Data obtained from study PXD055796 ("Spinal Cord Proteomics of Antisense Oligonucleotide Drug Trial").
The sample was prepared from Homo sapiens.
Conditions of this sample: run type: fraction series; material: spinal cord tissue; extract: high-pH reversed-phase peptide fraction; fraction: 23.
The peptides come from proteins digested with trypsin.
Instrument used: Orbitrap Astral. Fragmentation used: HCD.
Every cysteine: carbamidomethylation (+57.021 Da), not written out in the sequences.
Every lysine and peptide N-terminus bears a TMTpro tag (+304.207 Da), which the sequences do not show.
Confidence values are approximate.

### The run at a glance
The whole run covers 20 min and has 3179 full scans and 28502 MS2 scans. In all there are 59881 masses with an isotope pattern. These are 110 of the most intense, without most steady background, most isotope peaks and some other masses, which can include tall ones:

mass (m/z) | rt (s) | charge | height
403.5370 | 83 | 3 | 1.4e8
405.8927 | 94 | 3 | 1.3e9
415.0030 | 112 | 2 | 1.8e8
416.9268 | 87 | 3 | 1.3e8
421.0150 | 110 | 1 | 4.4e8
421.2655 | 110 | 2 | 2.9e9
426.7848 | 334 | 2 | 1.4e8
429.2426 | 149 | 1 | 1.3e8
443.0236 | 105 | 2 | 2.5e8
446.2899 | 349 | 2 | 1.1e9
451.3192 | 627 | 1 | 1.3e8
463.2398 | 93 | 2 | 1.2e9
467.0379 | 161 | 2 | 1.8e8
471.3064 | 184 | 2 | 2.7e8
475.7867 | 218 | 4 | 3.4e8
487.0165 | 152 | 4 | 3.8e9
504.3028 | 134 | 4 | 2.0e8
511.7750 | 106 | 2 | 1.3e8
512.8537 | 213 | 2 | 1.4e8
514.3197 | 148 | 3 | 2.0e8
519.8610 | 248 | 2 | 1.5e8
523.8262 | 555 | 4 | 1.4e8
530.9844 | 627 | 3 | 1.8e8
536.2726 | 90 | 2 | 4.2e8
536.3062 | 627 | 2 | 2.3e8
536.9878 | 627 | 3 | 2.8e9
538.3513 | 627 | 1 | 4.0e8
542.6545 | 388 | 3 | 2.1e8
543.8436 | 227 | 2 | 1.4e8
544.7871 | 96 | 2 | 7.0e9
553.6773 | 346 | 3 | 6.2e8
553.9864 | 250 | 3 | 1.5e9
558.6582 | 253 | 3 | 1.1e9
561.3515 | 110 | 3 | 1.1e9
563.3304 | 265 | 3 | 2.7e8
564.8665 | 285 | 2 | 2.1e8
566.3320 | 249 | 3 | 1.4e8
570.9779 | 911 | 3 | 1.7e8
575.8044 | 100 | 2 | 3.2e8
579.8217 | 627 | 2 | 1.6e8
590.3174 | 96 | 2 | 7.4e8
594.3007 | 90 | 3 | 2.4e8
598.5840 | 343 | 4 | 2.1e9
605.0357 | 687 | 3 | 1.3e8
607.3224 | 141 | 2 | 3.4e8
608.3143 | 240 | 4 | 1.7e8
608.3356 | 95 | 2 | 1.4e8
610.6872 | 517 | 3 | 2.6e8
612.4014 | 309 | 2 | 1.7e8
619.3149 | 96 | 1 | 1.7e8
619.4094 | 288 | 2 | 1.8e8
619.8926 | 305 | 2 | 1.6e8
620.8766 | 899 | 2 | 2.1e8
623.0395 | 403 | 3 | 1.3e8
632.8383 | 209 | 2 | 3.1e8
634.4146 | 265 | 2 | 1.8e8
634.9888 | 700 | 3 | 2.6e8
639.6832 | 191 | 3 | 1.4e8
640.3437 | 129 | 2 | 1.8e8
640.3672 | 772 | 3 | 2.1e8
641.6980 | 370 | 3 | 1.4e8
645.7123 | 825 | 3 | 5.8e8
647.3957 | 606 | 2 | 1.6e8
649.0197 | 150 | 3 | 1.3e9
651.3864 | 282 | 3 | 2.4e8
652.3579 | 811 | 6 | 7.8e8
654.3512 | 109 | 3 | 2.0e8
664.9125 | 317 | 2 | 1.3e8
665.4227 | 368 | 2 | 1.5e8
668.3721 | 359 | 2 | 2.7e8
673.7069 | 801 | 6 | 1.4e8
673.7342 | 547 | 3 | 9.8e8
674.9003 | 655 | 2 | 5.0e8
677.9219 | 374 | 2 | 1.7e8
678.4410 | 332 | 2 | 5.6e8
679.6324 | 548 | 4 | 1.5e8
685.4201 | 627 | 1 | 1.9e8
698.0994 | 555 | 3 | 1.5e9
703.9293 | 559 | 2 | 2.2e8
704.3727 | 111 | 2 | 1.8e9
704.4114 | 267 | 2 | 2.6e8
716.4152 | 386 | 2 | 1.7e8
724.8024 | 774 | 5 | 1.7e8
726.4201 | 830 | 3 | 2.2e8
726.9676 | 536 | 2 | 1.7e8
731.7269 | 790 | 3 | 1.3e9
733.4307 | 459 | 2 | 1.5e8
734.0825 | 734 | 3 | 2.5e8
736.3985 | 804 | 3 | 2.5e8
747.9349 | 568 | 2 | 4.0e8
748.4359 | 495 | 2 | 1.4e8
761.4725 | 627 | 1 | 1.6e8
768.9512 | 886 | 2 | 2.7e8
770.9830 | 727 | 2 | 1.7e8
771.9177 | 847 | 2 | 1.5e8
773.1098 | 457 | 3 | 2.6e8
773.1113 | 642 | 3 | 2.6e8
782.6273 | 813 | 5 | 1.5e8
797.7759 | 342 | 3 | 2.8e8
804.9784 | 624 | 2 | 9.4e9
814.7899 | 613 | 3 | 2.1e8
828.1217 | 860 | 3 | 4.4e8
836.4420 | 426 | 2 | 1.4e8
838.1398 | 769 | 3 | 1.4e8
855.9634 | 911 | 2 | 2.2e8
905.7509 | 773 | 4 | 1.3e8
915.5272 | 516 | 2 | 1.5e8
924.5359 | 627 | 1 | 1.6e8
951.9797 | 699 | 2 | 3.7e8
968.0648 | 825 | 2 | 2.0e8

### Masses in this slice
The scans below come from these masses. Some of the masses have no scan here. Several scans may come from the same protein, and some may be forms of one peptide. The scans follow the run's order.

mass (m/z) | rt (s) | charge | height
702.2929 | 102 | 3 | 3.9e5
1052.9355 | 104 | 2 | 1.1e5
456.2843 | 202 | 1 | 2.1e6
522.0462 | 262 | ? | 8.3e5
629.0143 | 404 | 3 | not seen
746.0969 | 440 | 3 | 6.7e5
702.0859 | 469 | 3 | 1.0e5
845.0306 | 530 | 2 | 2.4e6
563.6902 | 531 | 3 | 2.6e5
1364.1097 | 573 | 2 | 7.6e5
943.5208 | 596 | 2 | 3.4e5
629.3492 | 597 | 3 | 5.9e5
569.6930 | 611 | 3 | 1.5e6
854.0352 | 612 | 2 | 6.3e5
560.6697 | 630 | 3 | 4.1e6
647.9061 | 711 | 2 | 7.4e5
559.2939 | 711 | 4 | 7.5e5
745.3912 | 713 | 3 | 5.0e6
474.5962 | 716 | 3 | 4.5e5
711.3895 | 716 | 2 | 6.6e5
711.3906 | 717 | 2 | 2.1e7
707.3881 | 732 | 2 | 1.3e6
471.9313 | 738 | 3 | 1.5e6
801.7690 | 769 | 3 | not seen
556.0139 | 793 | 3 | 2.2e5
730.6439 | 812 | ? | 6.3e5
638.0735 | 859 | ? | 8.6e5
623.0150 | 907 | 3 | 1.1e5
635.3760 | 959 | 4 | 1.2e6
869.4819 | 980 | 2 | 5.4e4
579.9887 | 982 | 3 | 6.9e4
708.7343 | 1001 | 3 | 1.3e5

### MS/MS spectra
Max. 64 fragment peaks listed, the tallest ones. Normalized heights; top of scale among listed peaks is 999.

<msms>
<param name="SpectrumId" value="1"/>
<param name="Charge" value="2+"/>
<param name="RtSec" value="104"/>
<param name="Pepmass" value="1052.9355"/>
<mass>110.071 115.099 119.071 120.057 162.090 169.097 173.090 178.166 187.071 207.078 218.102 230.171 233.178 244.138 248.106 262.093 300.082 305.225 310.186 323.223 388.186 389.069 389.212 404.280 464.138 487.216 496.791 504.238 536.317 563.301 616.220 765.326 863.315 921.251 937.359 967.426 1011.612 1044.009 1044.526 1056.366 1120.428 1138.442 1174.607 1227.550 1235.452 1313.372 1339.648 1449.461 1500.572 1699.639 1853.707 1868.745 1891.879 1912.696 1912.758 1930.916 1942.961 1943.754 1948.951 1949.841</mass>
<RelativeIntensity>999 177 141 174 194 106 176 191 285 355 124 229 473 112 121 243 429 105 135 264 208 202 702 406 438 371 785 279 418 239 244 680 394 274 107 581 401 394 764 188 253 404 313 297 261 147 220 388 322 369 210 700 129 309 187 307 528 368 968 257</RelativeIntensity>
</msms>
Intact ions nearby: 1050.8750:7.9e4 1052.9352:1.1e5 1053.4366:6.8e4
ID: VCQCDSNGDCTDVDR [99%]
From: Cadherin-2 (CDH2, P19022)
Annotation: {"389.21": "y(3)", "404.28": "b(1)", "487.22": "y(4)-NH3", "504.24": "y(4)", "536.32": "a(2)", "765.33": "y(6)", "863.32": "y(7)-NH3", "937.36": "y(8)", "967.43": "b(5)", "1120.43": "y(10)-H2O", "1138.44": "y(10)", "1235.45": "y(11)-H2O", "1500.57": "b(10)", "1699.64": "b(12)-NH3"}

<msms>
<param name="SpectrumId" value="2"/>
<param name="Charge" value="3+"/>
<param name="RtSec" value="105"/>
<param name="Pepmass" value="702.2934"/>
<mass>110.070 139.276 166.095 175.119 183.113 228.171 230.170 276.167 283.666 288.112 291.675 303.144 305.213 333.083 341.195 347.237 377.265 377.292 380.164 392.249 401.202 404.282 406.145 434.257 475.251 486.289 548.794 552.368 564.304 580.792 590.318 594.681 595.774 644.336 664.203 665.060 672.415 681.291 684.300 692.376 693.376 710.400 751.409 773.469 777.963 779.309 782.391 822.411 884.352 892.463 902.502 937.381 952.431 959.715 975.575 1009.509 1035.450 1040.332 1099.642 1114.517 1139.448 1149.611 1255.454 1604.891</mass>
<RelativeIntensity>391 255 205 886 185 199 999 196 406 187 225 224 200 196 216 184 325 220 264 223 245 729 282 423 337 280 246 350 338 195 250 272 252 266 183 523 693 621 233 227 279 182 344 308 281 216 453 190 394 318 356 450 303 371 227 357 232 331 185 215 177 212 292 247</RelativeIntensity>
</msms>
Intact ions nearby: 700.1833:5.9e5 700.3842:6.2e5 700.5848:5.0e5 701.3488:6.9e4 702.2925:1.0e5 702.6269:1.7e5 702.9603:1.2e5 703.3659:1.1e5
ID: VCQCDSNGDCTDVDR [90%]
From: Cadherin-2 (CDH2, P19022)
Annotation: {"175.12": "y(1)", "303.14": "y(5) 2+", "305.21": "whole tag", "404.28": "b(1)", "564.30": "b(2)", "692.38": "b(3)", "937.38": "y(8)"}

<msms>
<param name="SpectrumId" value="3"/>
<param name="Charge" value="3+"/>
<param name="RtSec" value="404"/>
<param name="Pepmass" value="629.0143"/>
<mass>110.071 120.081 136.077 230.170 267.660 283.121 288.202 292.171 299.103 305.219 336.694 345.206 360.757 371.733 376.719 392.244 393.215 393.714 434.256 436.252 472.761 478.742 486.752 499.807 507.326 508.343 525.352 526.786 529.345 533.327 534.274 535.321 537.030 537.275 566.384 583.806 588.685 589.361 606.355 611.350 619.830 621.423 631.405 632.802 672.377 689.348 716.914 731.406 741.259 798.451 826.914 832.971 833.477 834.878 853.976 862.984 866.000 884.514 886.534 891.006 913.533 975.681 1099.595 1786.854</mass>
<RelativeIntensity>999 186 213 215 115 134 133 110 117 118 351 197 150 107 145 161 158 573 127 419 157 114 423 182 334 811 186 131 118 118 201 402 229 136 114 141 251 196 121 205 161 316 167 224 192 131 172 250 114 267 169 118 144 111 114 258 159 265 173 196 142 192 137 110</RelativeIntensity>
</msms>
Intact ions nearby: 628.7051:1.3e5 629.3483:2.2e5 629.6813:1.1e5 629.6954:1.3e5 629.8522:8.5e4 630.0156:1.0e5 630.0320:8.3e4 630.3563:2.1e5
ID: MVHNWEYLGK [99%]
From: V-type proton ATPase subunit H (ATP6V1H, Q9UI12)
Annotation: {"110.07": "immonium H", "136.08": "immonium Y", "336.69": "b(3) 2+", "393.71": "b(4) 2+", "436.25": "b(1)", "486.75": "b(5) 2+", "507.33": "a(2)", "508.34": "y(2)", "535.32": "b(2)", "621.42": "y(3)", "632.80": "b(7) 2+", "672.38": "b(3)", "689.35": "b(8) 2+", "913.53": "y(5)", "1099.60": "y(6)"}

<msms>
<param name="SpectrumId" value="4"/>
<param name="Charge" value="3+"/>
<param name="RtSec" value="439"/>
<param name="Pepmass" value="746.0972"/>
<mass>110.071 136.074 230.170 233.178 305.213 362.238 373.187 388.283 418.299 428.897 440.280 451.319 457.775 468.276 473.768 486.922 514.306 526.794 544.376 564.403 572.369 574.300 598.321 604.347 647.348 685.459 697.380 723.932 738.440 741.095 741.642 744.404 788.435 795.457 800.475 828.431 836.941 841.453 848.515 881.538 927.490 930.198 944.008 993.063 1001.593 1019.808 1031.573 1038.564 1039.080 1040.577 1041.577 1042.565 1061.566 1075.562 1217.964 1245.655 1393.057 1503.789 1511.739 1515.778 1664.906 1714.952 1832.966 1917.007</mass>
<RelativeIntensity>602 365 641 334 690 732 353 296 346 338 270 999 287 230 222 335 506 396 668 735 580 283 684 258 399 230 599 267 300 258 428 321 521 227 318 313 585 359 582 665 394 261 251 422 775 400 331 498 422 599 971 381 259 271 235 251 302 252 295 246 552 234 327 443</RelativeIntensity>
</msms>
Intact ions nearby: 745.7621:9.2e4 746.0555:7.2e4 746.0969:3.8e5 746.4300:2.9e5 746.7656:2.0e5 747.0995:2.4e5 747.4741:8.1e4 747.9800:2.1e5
ID: GPLLYCARPPQDLK [99%]
From: Leucine-rich repeat-containing protein 47 (LRRC47, Q8N1G4)
Annotation: {"136.07": "immonium Y", "305.21": "whole tag", "362.24": "b(1)", "451.32": "y(1)", "544.38": "a(3)", "564.40": "y(2)", "572.37": "b(3)", "685.46": "b(4)", "828.43": "b(12)-NH3 2+", "836.94": "b(12) 2+", "848.52": "b(5)", "1001.59": "y(6)", "1061.57": "b(7)-H2O", "1664.91": "y(11)"}

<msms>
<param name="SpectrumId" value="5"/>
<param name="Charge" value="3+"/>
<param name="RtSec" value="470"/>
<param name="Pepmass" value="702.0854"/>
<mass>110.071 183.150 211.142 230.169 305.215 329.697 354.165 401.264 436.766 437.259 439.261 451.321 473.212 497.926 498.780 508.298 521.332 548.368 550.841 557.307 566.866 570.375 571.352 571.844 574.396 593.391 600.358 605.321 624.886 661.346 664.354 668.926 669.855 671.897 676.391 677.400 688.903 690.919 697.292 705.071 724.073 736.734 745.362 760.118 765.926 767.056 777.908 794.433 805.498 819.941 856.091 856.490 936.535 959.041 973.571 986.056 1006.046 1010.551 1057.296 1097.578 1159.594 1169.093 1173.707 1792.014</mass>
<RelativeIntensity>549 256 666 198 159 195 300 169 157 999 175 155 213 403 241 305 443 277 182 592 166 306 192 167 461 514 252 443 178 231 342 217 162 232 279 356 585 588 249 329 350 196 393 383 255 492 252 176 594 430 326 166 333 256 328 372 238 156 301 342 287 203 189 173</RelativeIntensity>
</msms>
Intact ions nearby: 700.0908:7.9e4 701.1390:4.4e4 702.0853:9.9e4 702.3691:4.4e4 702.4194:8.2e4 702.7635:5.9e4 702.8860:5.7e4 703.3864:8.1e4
ID: LRPSDPTVPLMAAK [90%]
From: Tetratricopeptide repeat protein 7A (TTC7A, Q9ULT0)
Annotation: {"305.22": "whole tag", "437.26": "b(5) 2+", "451.32": "y(1)", "574.40": "b(2)", "593.39": "y(3)", "690.92": "b(10) 2+", "765.93": "y(12) 2+", "856.49": "b(5)-NH3"}

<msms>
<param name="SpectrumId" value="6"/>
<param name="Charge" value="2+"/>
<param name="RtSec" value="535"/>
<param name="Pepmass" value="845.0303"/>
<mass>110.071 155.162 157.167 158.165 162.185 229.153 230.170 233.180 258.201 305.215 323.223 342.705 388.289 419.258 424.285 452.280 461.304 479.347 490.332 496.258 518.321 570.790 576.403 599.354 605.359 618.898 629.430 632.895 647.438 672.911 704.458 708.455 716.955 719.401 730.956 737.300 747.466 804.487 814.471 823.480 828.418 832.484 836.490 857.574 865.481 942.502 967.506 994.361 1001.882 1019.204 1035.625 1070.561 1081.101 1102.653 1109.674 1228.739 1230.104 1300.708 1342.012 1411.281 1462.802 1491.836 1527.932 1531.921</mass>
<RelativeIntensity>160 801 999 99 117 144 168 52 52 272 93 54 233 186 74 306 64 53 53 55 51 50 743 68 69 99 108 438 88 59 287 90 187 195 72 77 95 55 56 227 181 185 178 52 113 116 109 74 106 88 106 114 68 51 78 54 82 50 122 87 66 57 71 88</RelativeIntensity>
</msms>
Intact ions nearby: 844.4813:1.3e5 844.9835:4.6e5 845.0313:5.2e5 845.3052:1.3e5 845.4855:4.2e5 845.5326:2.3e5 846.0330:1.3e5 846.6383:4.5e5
ID: NVSNLKPVPL [99%]
From: Saccharopine dehydrogenase-like oxidoreductase (SCCPDH, Q8NBX0)
Annotation: {"229.15": "y(2)", "305.22": "whole tag", "419.26": "b(1)", "490.33": "a(2)", "518.32": "b(2)", "605.36": "b(3)", "632.90": "b(6) 2+", "672.91": "b(7)-NH3 2+", "719.40": "b(4)", "730.96": "b(8) 2+", "804.49": "a(5)", "814.47": "b(5)-H2O", "832.48": "b(5)", "857.57": "y(5)"}

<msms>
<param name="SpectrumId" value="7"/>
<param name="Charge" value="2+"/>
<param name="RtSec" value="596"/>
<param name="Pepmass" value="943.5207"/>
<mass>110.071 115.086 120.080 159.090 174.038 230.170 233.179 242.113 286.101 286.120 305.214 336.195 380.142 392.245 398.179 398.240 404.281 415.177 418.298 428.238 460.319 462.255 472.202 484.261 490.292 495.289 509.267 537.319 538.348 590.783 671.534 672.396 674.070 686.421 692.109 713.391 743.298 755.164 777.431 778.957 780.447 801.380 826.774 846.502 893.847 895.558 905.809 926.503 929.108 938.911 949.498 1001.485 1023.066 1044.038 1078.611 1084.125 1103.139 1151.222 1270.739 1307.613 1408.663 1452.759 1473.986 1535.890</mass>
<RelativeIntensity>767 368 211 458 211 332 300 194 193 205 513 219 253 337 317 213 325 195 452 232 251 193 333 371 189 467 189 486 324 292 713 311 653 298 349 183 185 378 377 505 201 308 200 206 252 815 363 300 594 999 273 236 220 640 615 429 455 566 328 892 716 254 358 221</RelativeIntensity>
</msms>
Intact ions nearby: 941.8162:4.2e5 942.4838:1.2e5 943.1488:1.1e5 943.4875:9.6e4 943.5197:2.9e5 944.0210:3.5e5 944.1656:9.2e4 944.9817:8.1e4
ID: SMPWNVDTLSK [60%]
From: Hsp90 co-chaperone Cdc37 (CDC37, Q16543), if the peptide is right
Annotation: {"159.09": "immonium W", "305.21": "whole tag", "392.25": "b(1)", "495.29": "a(2)", "538.35": "y(2)"}

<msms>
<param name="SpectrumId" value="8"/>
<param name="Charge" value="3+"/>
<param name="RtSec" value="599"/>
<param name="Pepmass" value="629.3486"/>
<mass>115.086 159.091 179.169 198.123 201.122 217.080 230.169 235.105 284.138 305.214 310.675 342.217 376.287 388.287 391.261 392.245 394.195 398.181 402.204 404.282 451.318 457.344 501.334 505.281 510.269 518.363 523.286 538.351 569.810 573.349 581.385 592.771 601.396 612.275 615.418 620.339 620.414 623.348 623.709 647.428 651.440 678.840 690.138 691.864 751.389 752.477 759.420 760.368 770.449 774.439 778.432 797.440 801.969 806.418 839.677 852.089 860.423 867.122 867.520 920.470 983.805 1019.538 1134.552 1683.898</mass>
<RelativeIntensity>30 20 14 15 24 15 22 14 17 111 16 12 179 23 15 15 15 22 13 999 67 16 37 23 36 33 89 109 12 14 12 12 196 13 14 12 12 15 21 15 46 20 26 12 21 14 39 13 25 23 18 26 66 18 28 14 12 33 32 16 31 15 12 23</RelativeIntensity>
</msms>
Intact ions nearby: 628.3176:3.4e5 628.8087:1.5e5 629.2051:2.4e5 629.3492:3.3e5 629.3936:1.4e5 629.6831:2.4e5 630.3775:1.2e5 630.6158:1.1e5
ID: SMPWNVDTLSK [99%]
From: Hsp90 co-chaperone Cdc37 (CDC37, Q16543)
Annotation: {"159.09": "immonium W", "305.21": "whole tag", "392.25": "b(1)", "451.32": "y(1)", "505.28": "b(2)-H2O", "523.29": "b(2)", "538.35": "y(2)", "620.34": "b(3)", "623.35": "precursor-H2O 3+", "651.44": "y(3)", "752.48": "y(4)", "806.42": "b(4)", "867.52": "y(5)", "920.47": "b(5)", "1019.54": "b(6)", "1134.55": "b(7)"}

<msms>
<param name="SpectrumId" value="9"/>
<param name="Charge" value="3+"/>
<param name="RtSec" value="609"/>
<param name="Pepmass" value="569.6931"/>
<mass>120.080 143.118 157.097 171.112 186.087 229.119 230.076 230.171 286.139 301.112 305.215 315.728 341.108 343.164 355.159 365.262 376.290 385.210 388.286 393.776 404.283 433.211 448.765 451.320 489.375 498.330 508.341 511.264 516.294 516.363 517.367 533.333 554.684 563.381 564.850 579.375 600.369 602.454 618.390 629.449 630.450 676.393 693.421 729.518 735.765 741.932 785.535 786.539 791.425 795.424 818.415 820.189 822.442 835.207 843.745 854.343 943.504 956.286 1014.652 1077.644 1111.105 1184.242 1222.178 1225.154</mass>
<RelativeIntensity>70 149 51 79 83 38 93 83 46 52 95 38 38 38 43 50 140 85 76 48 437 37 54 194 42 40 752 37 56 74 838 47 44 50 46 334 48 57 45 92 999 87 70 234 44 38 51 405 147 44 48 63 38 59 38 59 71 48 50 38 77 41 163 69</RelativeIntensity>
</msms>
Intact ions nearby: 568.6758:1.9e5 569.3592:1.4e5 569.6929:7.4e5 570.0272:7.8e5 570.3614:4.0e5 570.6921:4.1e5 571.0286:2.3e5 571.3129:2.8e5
ID: VIIVGLDNAGK [99%]
From: ADP-ribosylation factor-like protein 5A (ARL5A, Q9Y689) (or a close relative)
Annotation: {"143.12": "int. GL-CO", "157.10": "int. VG", "171.11": "int. GL", "186.09": "int. NA", "229.12": "int. LD", "230.08": "int. DN", "286.14": "int. GLD", "301.11": "int. DNA", "305.22": "whole tag", "343.16": "int. LDN", "376.29": "a(1)", "385.21": "int. VGLD", "404.28": "b(1)", "451.32": "y(1)", "489.38": "a(2)", "508.34": "y(2)", "517.37": "b(2)", "579.38": "y(3)", "602.45": "a(3)", "630.45": "b(3)", "676.39": "y(4)-NH3", "693.42": "y(4)", "729.52": "b(4)", "786.54": "b(5)", "791.43": "y(5)-NH3", "1014.65": "b(7)"}

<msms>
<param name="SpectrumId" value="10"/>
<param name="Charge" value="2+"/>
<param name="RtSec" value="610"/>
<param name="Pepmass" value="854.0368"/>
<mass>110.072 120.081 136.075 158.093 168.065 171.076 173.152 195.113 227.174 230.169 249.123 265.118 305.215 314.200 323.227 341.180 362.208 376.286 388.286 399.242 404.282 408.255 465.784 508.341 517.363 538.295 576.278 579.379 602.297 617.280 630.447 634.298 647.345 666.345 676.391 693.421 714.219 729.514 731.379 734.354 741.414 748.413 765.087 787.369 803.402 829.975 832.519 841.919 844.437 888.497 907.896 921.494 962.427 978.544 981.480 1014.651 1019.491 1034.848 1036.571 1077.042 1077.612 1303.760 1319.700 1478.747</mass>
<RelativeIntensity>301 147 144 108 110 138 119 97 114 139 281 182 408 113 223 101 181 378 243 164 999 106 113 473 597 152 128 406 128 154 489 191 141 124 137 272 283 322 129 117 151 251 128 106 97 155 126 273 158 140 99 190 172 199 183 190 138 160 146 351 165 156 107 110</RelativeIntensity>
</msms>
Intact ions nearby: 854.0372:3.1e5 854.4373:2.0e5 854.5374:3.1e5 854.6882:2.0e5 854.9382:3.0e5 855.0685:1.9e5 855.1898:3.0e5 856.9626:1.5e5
Same neutral mass as scan 9, in a different charge state and at about the same time. Shared peaks include that scan's b(1), b(2), b(3), b(4), b(7), y(2), y(3) and y(4).
ID: VIIVGLDNAGK [99%]
From: ADP-ribosylation factor-like protein 5A (ARL5A, Q9Y689) (or a close relative)
Annotation: {"305.22": "whole tag", "376.29": "a(1)", "404.28": "b(1)", "508.34": "y(2)", "517.36": "b(2)", "579.38": "y(3)", "630.45": "b(3)", "676.39": "y(4)-NH3", "693.42": "y(4)", "729.51": "b(4)", "978.54": "y(7)", "1014.65": "b(7)", "1077.61": "y(8)"}

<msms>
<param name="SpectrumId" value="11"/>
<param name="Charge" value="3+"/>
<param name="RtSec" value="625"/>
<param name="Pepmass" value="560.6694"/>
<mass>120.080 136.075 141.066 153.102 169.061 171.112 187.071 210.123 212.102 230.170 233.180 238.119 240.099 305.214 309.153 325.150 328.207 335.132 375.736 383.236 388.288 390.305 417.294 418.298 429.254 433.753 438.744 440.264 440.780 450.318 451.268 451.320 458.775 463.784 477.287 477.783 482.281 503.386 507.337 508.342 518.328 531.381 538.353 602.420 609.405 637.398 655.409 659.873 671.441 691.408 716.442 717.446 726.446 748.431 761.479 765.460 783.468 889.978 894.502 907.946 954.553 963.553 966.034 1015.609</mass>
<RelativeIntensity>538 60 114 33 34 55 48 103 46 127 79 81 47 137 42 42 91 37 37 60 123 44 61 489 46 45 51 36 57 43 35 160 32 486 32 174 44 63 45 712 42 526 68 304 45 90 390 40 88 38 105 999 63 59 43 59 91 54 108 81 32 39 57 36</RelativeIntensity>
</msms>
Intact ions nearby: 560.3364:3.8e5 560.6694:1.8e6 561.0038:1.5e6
ID: LLADPT[Dehydrated]GAFGK [85%]
From: Peroxiredoxin-5, mitochondrial (PRDX5, P30044)
Annotation: {"120.08": "immonium F", "141.07": "int. T[Dehydrated]G", "187.07": "int. AD", "212.10": "int. T[Dehydrated]GA", "238.12": "int. PT[Dehydrated]G", "305.21": "whole tag", "309.15": "int. PT[Dehydrated]GA", "328.21": "y(3) 2+", "390.31": "a(1)", "418.30": "b(1)", "433.75": "y(6) 2+", "451.32": "y(1)", "482.28": "y(7) 2+", "503.39": "a(2)", "508.34": "y(2)", "531.38": "b(2)", "602.42": "b(3)", "637.40": "y(3)-H2O", "655.41": "y(3)", "717.45": "b(4)", "726.45": "y(4)", "783.47": "y(5)", "954.55": "b(7)", "963.55": "y(7)"}

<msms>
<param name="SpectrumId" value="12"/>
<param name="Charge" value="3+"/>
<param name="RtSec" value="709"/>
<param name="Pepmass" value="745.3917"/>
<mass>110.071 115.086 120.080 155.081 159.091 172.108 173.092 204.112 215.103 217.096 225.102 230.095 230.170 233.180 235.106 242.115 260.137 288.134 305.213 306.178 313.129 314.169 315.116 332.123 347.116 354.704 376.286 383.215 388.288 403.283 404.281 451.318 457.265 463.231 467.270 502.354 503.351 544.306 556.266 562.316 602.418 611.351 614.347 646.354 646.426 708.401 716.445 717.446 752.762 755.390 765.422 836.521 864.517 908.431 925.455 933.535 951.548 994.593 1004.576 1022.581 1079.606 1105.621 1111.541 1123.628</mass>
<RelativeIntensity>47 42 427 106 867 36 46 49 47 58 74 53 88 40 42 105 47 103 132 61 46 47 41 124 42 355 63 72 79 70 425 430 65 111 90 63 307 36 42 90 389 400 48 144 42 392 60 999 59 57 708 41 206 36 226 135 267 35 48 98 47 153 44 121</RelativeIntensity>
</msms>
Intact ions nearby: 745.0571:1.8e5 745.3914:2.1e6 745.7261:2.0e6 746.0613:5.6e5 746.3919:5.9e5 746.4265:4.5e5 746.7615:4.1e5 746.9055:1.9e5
ID: VVVDFSATWCGPCK [99%]
From: Thioredoxin (TXN, P10599)
Annotation: {"120.08": "immonium F", "155.08": "int. GP", "159.09": "immonium W", "173.09": "int. AT", "215.10": "int. VD", "217.10": "int. FS-H2O", "235.11": "int. FS", "260.14": "int. TW-CO", "288.13": "int. TW", "305.21": "whole tag", "306.18": "y(2) 2+", "314.17": "int. VVD", "347.12": "int. WC", "354.70": "y(3) 2+", "376.29": "a(1)", "383.22": "y(4) 2+", "404.28": "b(1)", "451.32": "y(1)", "463.23": "y(5) 2+", "503.35": "b(2)", "556.27": "y(6) 2+", "602.42": "b(3)", "611.35": "y(2)", "708.40": "y(3)", "717.45": "b(4)", "765.42": "y(4)", "836.52": "a(5)", "864.52": "b(5)", "908.43": "y(5)-NH3", "925.46": "y(5)", "933.54": "b(6)-H2O", "951.55": "b(6)", "994.59": "a(7)", "1004.58": "b(7)-H2O", "1022.58": "b(7)", "1105.62": "b(8)-H2O", "1111.54": "y(6)", "1123.63": "b(8)"}

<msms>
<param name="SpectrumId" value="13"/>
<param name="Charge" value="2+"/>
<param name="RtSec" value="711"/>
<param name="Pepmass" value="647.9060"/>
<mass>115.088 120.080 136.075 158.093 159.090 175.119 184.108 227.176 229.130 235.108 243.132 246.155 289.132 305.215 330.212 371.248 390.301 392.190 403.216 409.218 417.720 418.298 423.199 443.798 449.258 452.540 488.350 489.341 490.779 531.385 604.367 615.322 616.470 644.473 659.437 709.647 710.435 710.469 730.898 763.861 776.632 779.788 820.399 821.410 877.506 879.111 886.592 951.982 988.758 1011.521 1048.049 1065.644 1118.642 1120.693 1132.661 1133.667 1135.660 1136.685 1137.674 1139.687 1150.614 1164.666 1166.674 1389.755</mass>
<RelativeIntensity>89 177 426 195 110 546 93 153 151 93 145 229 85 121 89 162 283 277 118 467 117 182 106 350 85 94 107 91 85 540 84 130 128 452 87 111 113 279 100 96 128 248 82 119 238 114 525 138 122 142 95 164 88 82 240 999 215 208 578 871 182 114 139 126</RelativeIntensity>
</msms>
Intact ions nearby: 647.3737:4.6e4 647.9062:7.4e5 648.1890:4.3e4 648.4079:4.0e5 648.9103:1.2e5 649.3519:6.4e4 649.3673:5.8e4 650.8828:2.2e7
ID: LLILEYAR [99%]
From: Nardilysin (NRDC, O43847)
Annotation: {"136.08": "immonium Y", "158.09": "y(1)-NH3", "175.12": "y(1)", "229.13": "y(2)-NH3", "246.16": "y(2)", "305.22": "whole tag", "390.30": "a(1)", "392.19": "y(3)-NH3", "409.22": "y(3)", "418.30": "b(1)", "531.39": "b(2)", "616.47": "a(3)", "877.51": "y(7)", "886.59": "b(5)", "1120.69": "b(7)"}

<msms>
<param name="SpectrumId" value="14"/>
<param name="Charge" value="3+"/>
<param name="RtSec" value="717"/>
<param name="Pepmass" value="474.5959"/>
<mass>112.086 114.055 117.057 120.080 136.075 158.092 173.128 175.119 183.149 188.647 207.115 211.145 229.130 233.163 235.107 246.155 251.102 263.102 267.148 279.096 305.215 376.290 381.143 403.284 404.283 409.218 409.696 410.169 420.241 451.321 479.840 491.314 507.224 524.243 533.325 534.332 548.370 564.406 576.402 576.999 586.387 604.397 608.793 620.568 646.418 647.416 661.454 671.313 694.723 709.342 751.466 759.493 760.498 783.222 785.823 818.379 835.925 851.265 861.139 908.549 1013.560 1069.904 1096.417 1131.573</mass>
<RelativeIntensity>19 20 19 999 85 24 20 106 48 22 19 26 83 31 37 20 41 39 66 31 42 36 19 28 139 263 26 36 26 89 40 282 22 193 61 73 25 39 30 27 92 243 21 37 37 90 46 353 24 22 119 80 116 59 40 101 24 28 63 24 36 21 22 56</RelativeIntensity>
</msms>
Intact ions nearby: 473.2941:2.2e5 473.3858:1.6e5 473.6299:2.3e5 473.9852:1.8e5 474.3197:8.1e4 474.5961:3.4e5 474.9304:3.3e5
ID: VSIFFDYAR [99%]
From: V-type proton ATPase subunit H (ATP6V1H, Q9UI12)
Annotation: {"112.09": "immonium R-NH3", "120.08": "immonium F", "136.08": "immonium Y", "158.09": "y(1)-NH3", "175.12": "y(1)", "229.13": "y(2)-NH3", "235.11": "int. YA", "246.16": "y(2)", "251.10": "int. DY-CO", "263.10": "int. FD", "279.10": "int. DY", "305.22": "whole tag", "376.29": "a(1)", "404.28": "b(1)", "409.22": "y(3)", "409.70": "y(6) 2+", "410.17": "int. FFD", "491.31": "b(2)", "507.22": "y(4)-NH3", "524.24": "y(4)", "576.40": "a(3)", "586.39": "b(3)-H2O", "604.40": "b(3)", "671.31": "y(5)", "751.47": "b(4)", "818.38": "y(6)", "1013.56": "b(6)"}

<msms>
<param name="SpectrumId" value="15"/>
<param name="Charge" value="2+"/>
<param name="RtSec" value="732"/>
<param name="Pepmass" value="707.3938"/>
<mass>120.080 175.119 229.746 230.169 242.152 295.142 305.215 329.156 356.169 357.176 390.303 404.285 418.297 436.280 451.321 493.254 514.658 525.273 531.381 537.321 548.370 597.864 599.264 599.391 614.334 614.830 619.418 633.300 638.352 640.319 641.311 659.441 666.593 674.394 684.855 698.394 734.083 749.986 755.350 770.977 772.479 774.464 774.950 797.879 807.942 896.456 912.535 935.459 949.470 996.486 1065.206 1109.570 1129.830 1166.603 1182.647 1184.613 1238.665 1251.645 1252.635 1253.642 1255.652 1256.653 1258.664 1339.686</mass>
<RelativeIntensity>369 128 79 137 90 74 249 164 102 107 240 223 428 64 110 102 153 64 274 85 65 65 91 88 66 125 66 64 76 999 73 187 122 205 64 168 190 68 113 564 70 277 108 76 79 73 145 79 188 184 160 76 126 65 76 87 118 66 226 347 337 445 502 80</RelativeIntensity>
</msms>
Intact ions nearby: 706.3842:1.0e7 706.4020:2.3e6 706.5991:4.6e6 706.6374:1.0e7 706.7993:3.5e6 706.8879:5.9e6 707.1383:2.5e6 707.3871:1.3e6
ID: LLQDFFNGR [99%]
From: Heat shock 70 kDa protein 1A (HSPA1A, P0DMV8)
Annotation: {"120.08": "immonium F", "175.12": "y(1)", "305.22": "whole tag", "329.16": "y(3)-NH3", "357.18": "int. LQD", "390.30": "a(1)", "418.30": "b(1)", "493.25": "y(4)", "531.38": "b(2)", "640.32": "y(5)", "659.44": "b(3)", "698.39": "precursor-H2O 2+", "755.35": "y(6)", "774.46": "b(4)", "996.49": "y(8)", "1182.65": "b(7)"}

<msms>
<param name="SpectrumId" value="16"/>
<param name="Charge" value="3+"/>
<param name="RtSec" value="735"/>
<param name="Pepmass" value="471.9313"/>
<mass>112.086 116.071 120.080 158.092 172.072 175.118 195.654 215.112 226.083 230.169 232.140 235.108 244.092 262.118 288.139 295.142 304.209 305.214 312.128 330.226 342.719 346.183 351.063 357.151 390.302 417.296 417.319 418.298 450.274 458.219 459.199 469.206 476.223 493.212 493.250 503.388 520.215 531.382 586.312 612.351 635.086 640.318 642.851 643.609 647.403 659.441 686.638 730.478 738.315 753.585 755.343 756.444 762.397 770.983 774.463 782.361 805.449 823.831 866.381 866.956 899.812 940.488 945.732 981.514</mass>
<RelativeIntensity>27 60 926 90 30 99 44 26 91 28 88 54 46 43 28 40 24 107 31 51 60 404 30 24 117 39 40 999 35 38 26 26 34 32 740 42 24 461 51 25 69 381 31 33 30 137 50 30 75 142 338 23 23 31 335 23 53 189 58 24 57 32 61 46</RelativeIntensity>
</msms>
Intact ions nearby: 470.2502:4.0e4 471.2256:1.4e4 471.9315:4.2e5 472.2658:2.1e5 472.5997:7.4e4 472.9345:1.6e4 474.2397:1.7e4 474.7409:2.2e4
The same neutral mass as scan 15, in a different charge state and at about the same time. Recurring here: that scan's b(1), b(2), b(3), b(4), y(1), y(4), y(5) and y(6).
ID: LLQDFFNGR [99%]
From: Heat shock 70 kDa protein 1A (HSPA1A, P0DMV8)
Annotation: {"112.09": "immonium R-NH3", "120.08": "immonium F", "158.09": "y(1)-NH3", "172.07": "int. NG", "175.12": "y(1)", "215.11": "y(2)-NH3", "232.14": "y(2)", "244.09": "int. QD", "262.12": "int. FN", "295.14": "y(7) 3+", "305.21": "whole tag", "346.18": "y(3)", "390.30": "a(1)", "418.30": "b(1)", "476.22": "y(4)-NH3", "493.25": "y(4)", "503.39": "a(2)", "531.38": "b(2)", "640.32": "y(5)", "659.44": "b(3)", "738.32": "y(6)-NH3", "755.34": "y(6)", "774.46": "b(4)", "866.38": "y(7)-NH3"}

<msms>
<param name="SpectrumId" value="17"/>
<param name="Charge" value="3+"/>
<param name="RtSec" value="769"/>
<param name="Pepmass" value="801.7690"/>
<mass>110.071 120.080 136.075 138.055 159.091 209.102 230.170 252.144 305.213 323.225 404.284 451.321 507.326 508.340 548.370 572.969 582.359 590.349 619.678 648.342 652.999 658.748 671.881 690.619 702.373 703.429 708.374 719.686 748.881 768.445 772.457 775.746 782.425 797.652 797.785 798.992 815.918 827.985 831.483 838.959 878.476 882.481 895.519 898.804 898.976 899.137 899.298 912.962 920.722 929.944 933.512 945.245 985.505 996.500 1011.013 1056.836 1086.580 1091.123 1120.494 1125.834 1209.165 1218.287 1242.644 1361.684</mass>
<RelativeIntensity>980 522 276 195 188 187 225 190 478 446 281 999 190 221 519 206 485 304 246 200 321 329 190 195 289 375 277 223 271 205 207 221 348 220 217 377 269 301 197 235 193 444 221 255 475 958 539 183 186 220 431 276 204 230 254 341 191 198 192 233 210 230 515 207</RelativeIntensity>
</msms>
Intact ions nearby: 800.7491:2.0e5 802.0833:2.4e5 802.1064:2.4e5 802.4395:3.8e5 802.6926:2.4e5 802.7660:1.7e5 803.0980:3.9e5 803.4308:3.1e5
ID: VEGLTFQQNSLNWMK [99%]
From: Angiotensinogen (AGT, P01019)
Annotation: {"120.08": "immonium F", "159.09": "immonium W", "305.21": "whole tag", "404.28": "b(1)", "451.32": "y(1)", "582.36": "y(2)", "590.35": "b(3)", "703.43": "b(4)", "768.45": "y(3)", "882.48": "y(4)", "898.98": "y(12)-NH3 2+"}

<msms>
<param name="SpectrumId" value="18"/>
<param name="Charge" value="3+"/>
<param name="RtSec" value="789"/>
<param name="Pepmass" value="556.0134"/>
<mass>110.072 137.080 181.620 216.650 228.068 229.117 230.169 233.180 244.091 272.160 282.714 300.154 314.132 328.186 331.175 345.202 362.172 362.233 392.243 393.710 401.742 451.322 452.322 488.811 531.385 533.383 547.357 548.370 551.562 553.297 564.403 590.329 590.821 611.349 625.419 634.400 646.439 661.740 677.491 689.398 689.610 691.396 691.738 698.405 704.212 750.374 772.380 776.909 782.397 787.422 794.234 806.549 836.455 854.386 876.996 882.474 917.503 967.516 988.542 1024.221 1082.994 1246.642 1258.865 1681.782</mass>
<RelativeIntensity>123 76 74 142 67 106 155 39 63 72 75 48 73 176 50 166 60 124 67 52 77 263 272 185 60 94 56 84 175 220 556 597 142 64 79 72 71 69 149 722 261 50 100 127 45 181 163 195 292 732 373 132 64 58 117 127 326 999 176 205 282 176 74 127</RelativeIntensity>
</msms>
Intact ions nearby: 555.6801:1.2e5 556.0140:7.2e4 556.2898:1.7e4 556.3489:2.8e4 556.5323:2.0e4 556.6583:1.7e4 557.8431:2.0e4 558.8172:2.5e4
ID: no reliable match

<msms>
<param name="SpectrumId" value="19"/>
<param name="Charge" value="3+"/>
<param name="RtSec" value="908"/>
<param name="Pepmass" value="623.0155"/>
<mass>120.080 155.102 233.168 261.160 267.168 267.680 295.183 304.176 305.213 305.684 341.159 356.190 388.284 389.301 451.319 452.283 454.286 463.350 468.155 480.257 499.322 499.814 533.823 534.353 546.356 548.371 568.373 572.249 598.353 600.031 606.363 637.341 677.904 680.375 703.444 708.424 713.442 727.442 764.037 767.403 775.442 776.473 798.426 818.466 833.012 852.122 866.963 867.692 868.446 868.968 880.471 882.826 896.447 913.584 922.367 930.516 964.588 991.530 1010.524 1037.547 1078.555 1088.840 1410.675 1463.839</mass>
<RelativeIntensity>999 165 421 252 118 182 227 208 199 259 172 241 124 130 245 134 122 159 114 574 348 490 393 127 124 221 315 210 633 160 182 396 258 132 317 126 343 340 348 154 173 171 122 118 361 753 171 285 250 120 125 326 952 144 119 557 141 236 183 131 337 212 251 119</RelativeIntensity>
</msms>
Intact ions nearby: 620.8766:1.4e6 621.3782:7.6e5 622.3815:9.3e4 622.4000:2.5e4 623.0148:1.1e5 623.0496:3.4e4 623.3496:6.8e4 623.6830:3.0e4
ID: FWEELFLM[Oxidation]K [95%]
From: Armadillo-like helical domain-containing protein 3 (ARMH3, Q5T2E6)
Annotation: {"120.08": "immonium F", "305.21": "whole tag", "451.32": "y(1)", "452.28": "b(1)", "534.35": "y(2)-CH4SO", "598.35": "y(2)", "767.40": "b(3)", "868.45": "a(4)", "896.45": "b(4)", "991.53": "b(5)-H2O"}

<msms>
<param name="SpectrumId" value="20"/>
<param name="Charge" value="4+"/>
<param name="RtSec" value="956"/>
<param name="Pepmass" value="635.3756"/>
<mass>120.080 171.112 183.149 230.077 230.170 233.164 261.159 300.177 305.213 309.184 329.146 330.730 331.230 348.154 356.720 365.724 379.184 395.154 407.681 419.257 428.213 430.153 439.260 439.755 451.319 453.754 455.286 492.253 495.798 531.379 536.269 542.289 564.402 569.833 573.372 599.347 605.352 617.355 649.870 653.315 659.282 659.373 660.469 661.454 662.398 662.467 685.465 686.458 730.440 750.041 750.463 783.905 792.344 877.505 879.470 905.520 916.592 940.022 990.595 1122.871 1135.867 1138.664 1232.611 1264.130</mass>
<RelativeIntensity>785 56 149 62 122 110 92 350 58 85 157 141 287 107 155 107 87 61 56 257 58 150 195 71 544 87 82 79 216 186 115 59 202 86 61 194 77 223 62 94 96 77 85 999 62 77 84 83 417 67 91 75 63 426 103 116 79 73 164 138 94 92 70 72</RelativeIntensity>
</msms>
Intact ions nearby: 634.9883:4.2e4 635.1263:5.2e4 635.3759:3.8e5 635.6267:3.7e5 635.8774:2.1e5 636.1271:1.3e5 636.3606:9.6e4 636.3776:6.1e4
ID: NPTLFIFAENDVVIPLK [99%]
From: Carboxymethylenebutenolidase homolog (CMBL, Q96DG6)
Annotation: {"120.08": "immonium F", "230.08": "int. ND", "233.16": "int. LF-CO", "261.16": "int. LF", "305.21": "whole tag", "329.15": "int. NDV", "331.23": "y(3) 2+", "348.15": "int. FAE", "419.26": "b(1)", "428.21": "int. NDVV", "430.15": "int. AEND", "451.32": "y(1)", "564.40": "y(2)", "599.35": "b(3)-H2O", "617.36": "b(3)", "661.45": "y(3)", "730.44": "b(4)", "877.51": "b(5)", "990.60": "b(6)"}

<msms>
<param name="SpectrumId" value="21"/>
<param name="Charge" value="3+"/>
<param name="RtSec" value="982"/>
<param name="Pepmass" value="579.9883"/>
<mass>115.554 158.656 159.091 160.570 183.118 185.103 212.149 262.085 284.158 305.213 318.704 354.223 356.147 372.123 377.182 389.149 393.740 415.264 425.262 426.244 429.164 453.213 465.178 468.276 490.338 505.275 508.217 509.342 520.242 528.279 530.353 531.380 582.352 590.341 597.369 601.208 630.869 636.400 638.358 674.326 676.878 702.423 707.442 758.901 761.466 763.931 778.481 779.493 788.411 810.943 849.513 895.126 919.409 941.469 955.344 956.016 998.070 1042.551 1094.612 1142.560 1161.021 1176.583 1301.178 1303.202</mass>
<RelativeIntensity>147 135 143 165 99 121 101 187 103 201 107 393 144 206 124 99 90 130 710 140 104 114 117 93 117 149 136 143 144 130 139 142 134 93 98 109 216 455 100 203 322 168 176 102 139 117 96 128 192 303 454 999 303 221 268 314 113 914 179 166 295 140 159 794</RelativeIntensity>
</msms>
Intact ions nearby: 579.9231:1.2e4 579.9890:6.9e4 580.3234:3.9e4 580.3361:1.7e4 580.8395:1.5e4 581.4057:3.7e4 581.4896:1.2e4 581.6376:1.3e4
ID: AFLAAALAQGLCEV [85%]
From: Josephin-2 (JOSD2, Q8TAC2)
Annotation: {"305.21": "whole tag", "389.15": "y(3)-H2O", "520.24": "y(4)", "636.40": "b(3)", "707.44": "b(4)", "778.48": "b(5)", "849.51": "b(6)"}

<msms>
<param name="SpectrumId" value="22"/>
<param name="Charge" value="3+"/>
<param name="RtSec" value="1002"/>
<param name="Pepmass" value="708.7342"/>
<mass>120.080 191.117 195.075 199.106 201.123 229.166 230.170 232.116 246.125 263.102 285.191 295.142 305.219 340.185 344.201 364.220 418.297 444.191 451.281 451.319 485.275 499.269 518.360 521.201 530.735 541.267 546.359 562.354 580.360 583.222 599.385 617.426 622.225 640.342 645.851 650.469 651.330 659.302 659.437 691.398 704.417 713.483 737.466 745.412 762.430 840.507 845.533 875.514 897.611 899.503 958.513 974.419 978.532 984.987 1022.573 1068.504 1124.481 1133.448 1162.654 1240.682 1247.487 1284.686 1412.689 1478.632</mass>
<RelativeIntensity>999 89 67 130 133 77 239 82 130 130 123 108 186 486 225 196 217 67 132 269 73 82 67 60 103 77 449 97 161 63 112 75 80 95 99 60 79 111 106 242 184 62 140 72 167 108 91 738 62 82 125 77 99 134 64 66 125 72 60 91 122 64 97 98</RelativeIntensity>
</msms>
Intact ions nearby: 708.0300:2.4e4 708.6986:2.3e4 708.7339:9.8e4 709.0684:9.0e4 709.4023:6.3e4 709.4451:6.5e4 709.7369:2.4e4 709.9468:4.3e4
ID: LQLSEFFDIFEK [99%]
From: Triacylglycerol hydrolase DDHD2 (DDHD2, O94830)
Annotation: {"120.08": "immonium F", "364.22": "y(3) 2+", "418.30": "b(1)", "451.32": "y(1)", "518.36": "a(2)", "546.36": "b(2)", "562.35": "y(2)-H2O", "580.36": "y(2)", "659.44": "b(3)", "840.51": "y(4)", "875.51": "b(5)", "1022.57": "b(6)", "1284.69": "b(8)"}

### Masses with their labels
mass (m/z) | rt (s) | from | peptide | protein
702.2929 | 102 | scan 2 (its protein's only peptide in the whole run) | VCQCDSNGDCTDVDR | CDH2 (rests on one peptide)
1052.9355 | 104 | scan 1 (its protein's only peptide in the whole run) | VCQCDSNGDCTDVDR | CDH2 (rests on one peptide)
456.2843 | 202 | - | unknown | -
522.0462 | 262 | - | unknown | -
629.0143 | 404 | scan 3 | MVHNWEYLGK | ATP6V1H
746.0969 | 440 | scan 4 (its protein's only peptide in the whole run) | GPLLYCARPPQDLK | LRRC47 (rests on one peptide)
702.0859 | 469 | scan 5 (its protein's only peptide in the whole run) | LRPSDPTVPLMAAK | TTC7A (rests on one peptide)
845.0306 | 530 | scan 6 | NVSNLKPVPL | SCCPDH
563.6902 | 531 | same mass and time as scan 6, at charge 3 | NVSNLKPVPL | SCCPDH
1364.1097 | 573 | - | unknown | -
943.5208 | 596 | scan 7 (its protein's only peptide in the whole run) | SMPWNVDTLSK (uncertain) | CDC37, if the peptide is right (rests on one peptide)
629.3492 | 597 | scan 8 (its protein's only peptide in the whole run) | SMPWNVDTLSK | CDC37 (rests on one peptide)
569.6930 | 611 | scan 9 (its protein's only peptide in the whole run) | VIIVGLDNAGK | ARL5A (or a close relative) (rests on one peptide)
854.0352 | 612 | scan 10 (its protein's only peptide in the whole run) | VIIVGLDNAGK | ARL5A (or a close relative) (rests on one peptide)
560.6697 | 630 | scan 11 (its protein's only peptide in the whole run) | LLADPT[Dehydrated]GAFGK | PRDX5 (rests on one peptide)
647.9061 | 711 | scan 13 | LLILEYAR | NRDC
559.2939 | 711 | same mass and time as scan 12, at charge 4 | VVVDFSATWCGPCK | TXN
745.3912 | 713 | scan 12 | VVVDFSATWCGPCK | TXN
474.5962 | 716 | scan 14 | VSIFFDYAR | ATP6V1H
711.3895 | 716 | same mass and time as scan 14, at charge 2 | VSIFFDYAR | ATP6V1H
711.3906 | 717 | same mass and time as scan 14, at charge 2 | VSIFFDYAR | ATP6V1H
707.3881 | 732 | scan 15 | LLQDFFNGR | HSPA1A
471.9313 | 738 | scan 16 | LLQDFFNGR | HSPA1A
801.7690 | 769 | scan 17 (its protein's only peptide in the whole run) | VEGLTFQQNSLNWMK | AGT (rests on one peptide)
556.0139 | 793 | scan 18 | unknown | -
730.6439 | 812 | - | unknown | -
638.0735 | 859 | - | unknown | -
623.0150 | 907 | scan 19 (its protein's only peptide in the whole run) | FWEELFLM[Oxidation]K | ARMH3 (rests on one peptide)
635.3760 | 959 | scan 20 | NPTLFIFAENDVVIPLK | CMBL
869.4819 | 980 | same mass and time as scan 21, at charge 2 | AFLAAALAQGLCEV | JOSD2
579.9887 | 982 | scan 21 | AFLAAALAQGLCEV | JOSD2
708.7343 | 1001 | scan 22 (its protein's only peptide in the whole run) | LQLSEFFDIFEK | DDHD2 (rests on one peptide)

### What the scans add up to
- Scans 3 and 14: 2 peptides of V-type proton ATPase subunit H (ATP6V1H, Q9UI12). These scans cover residues 108-116 and 460-469 of its 483 residues.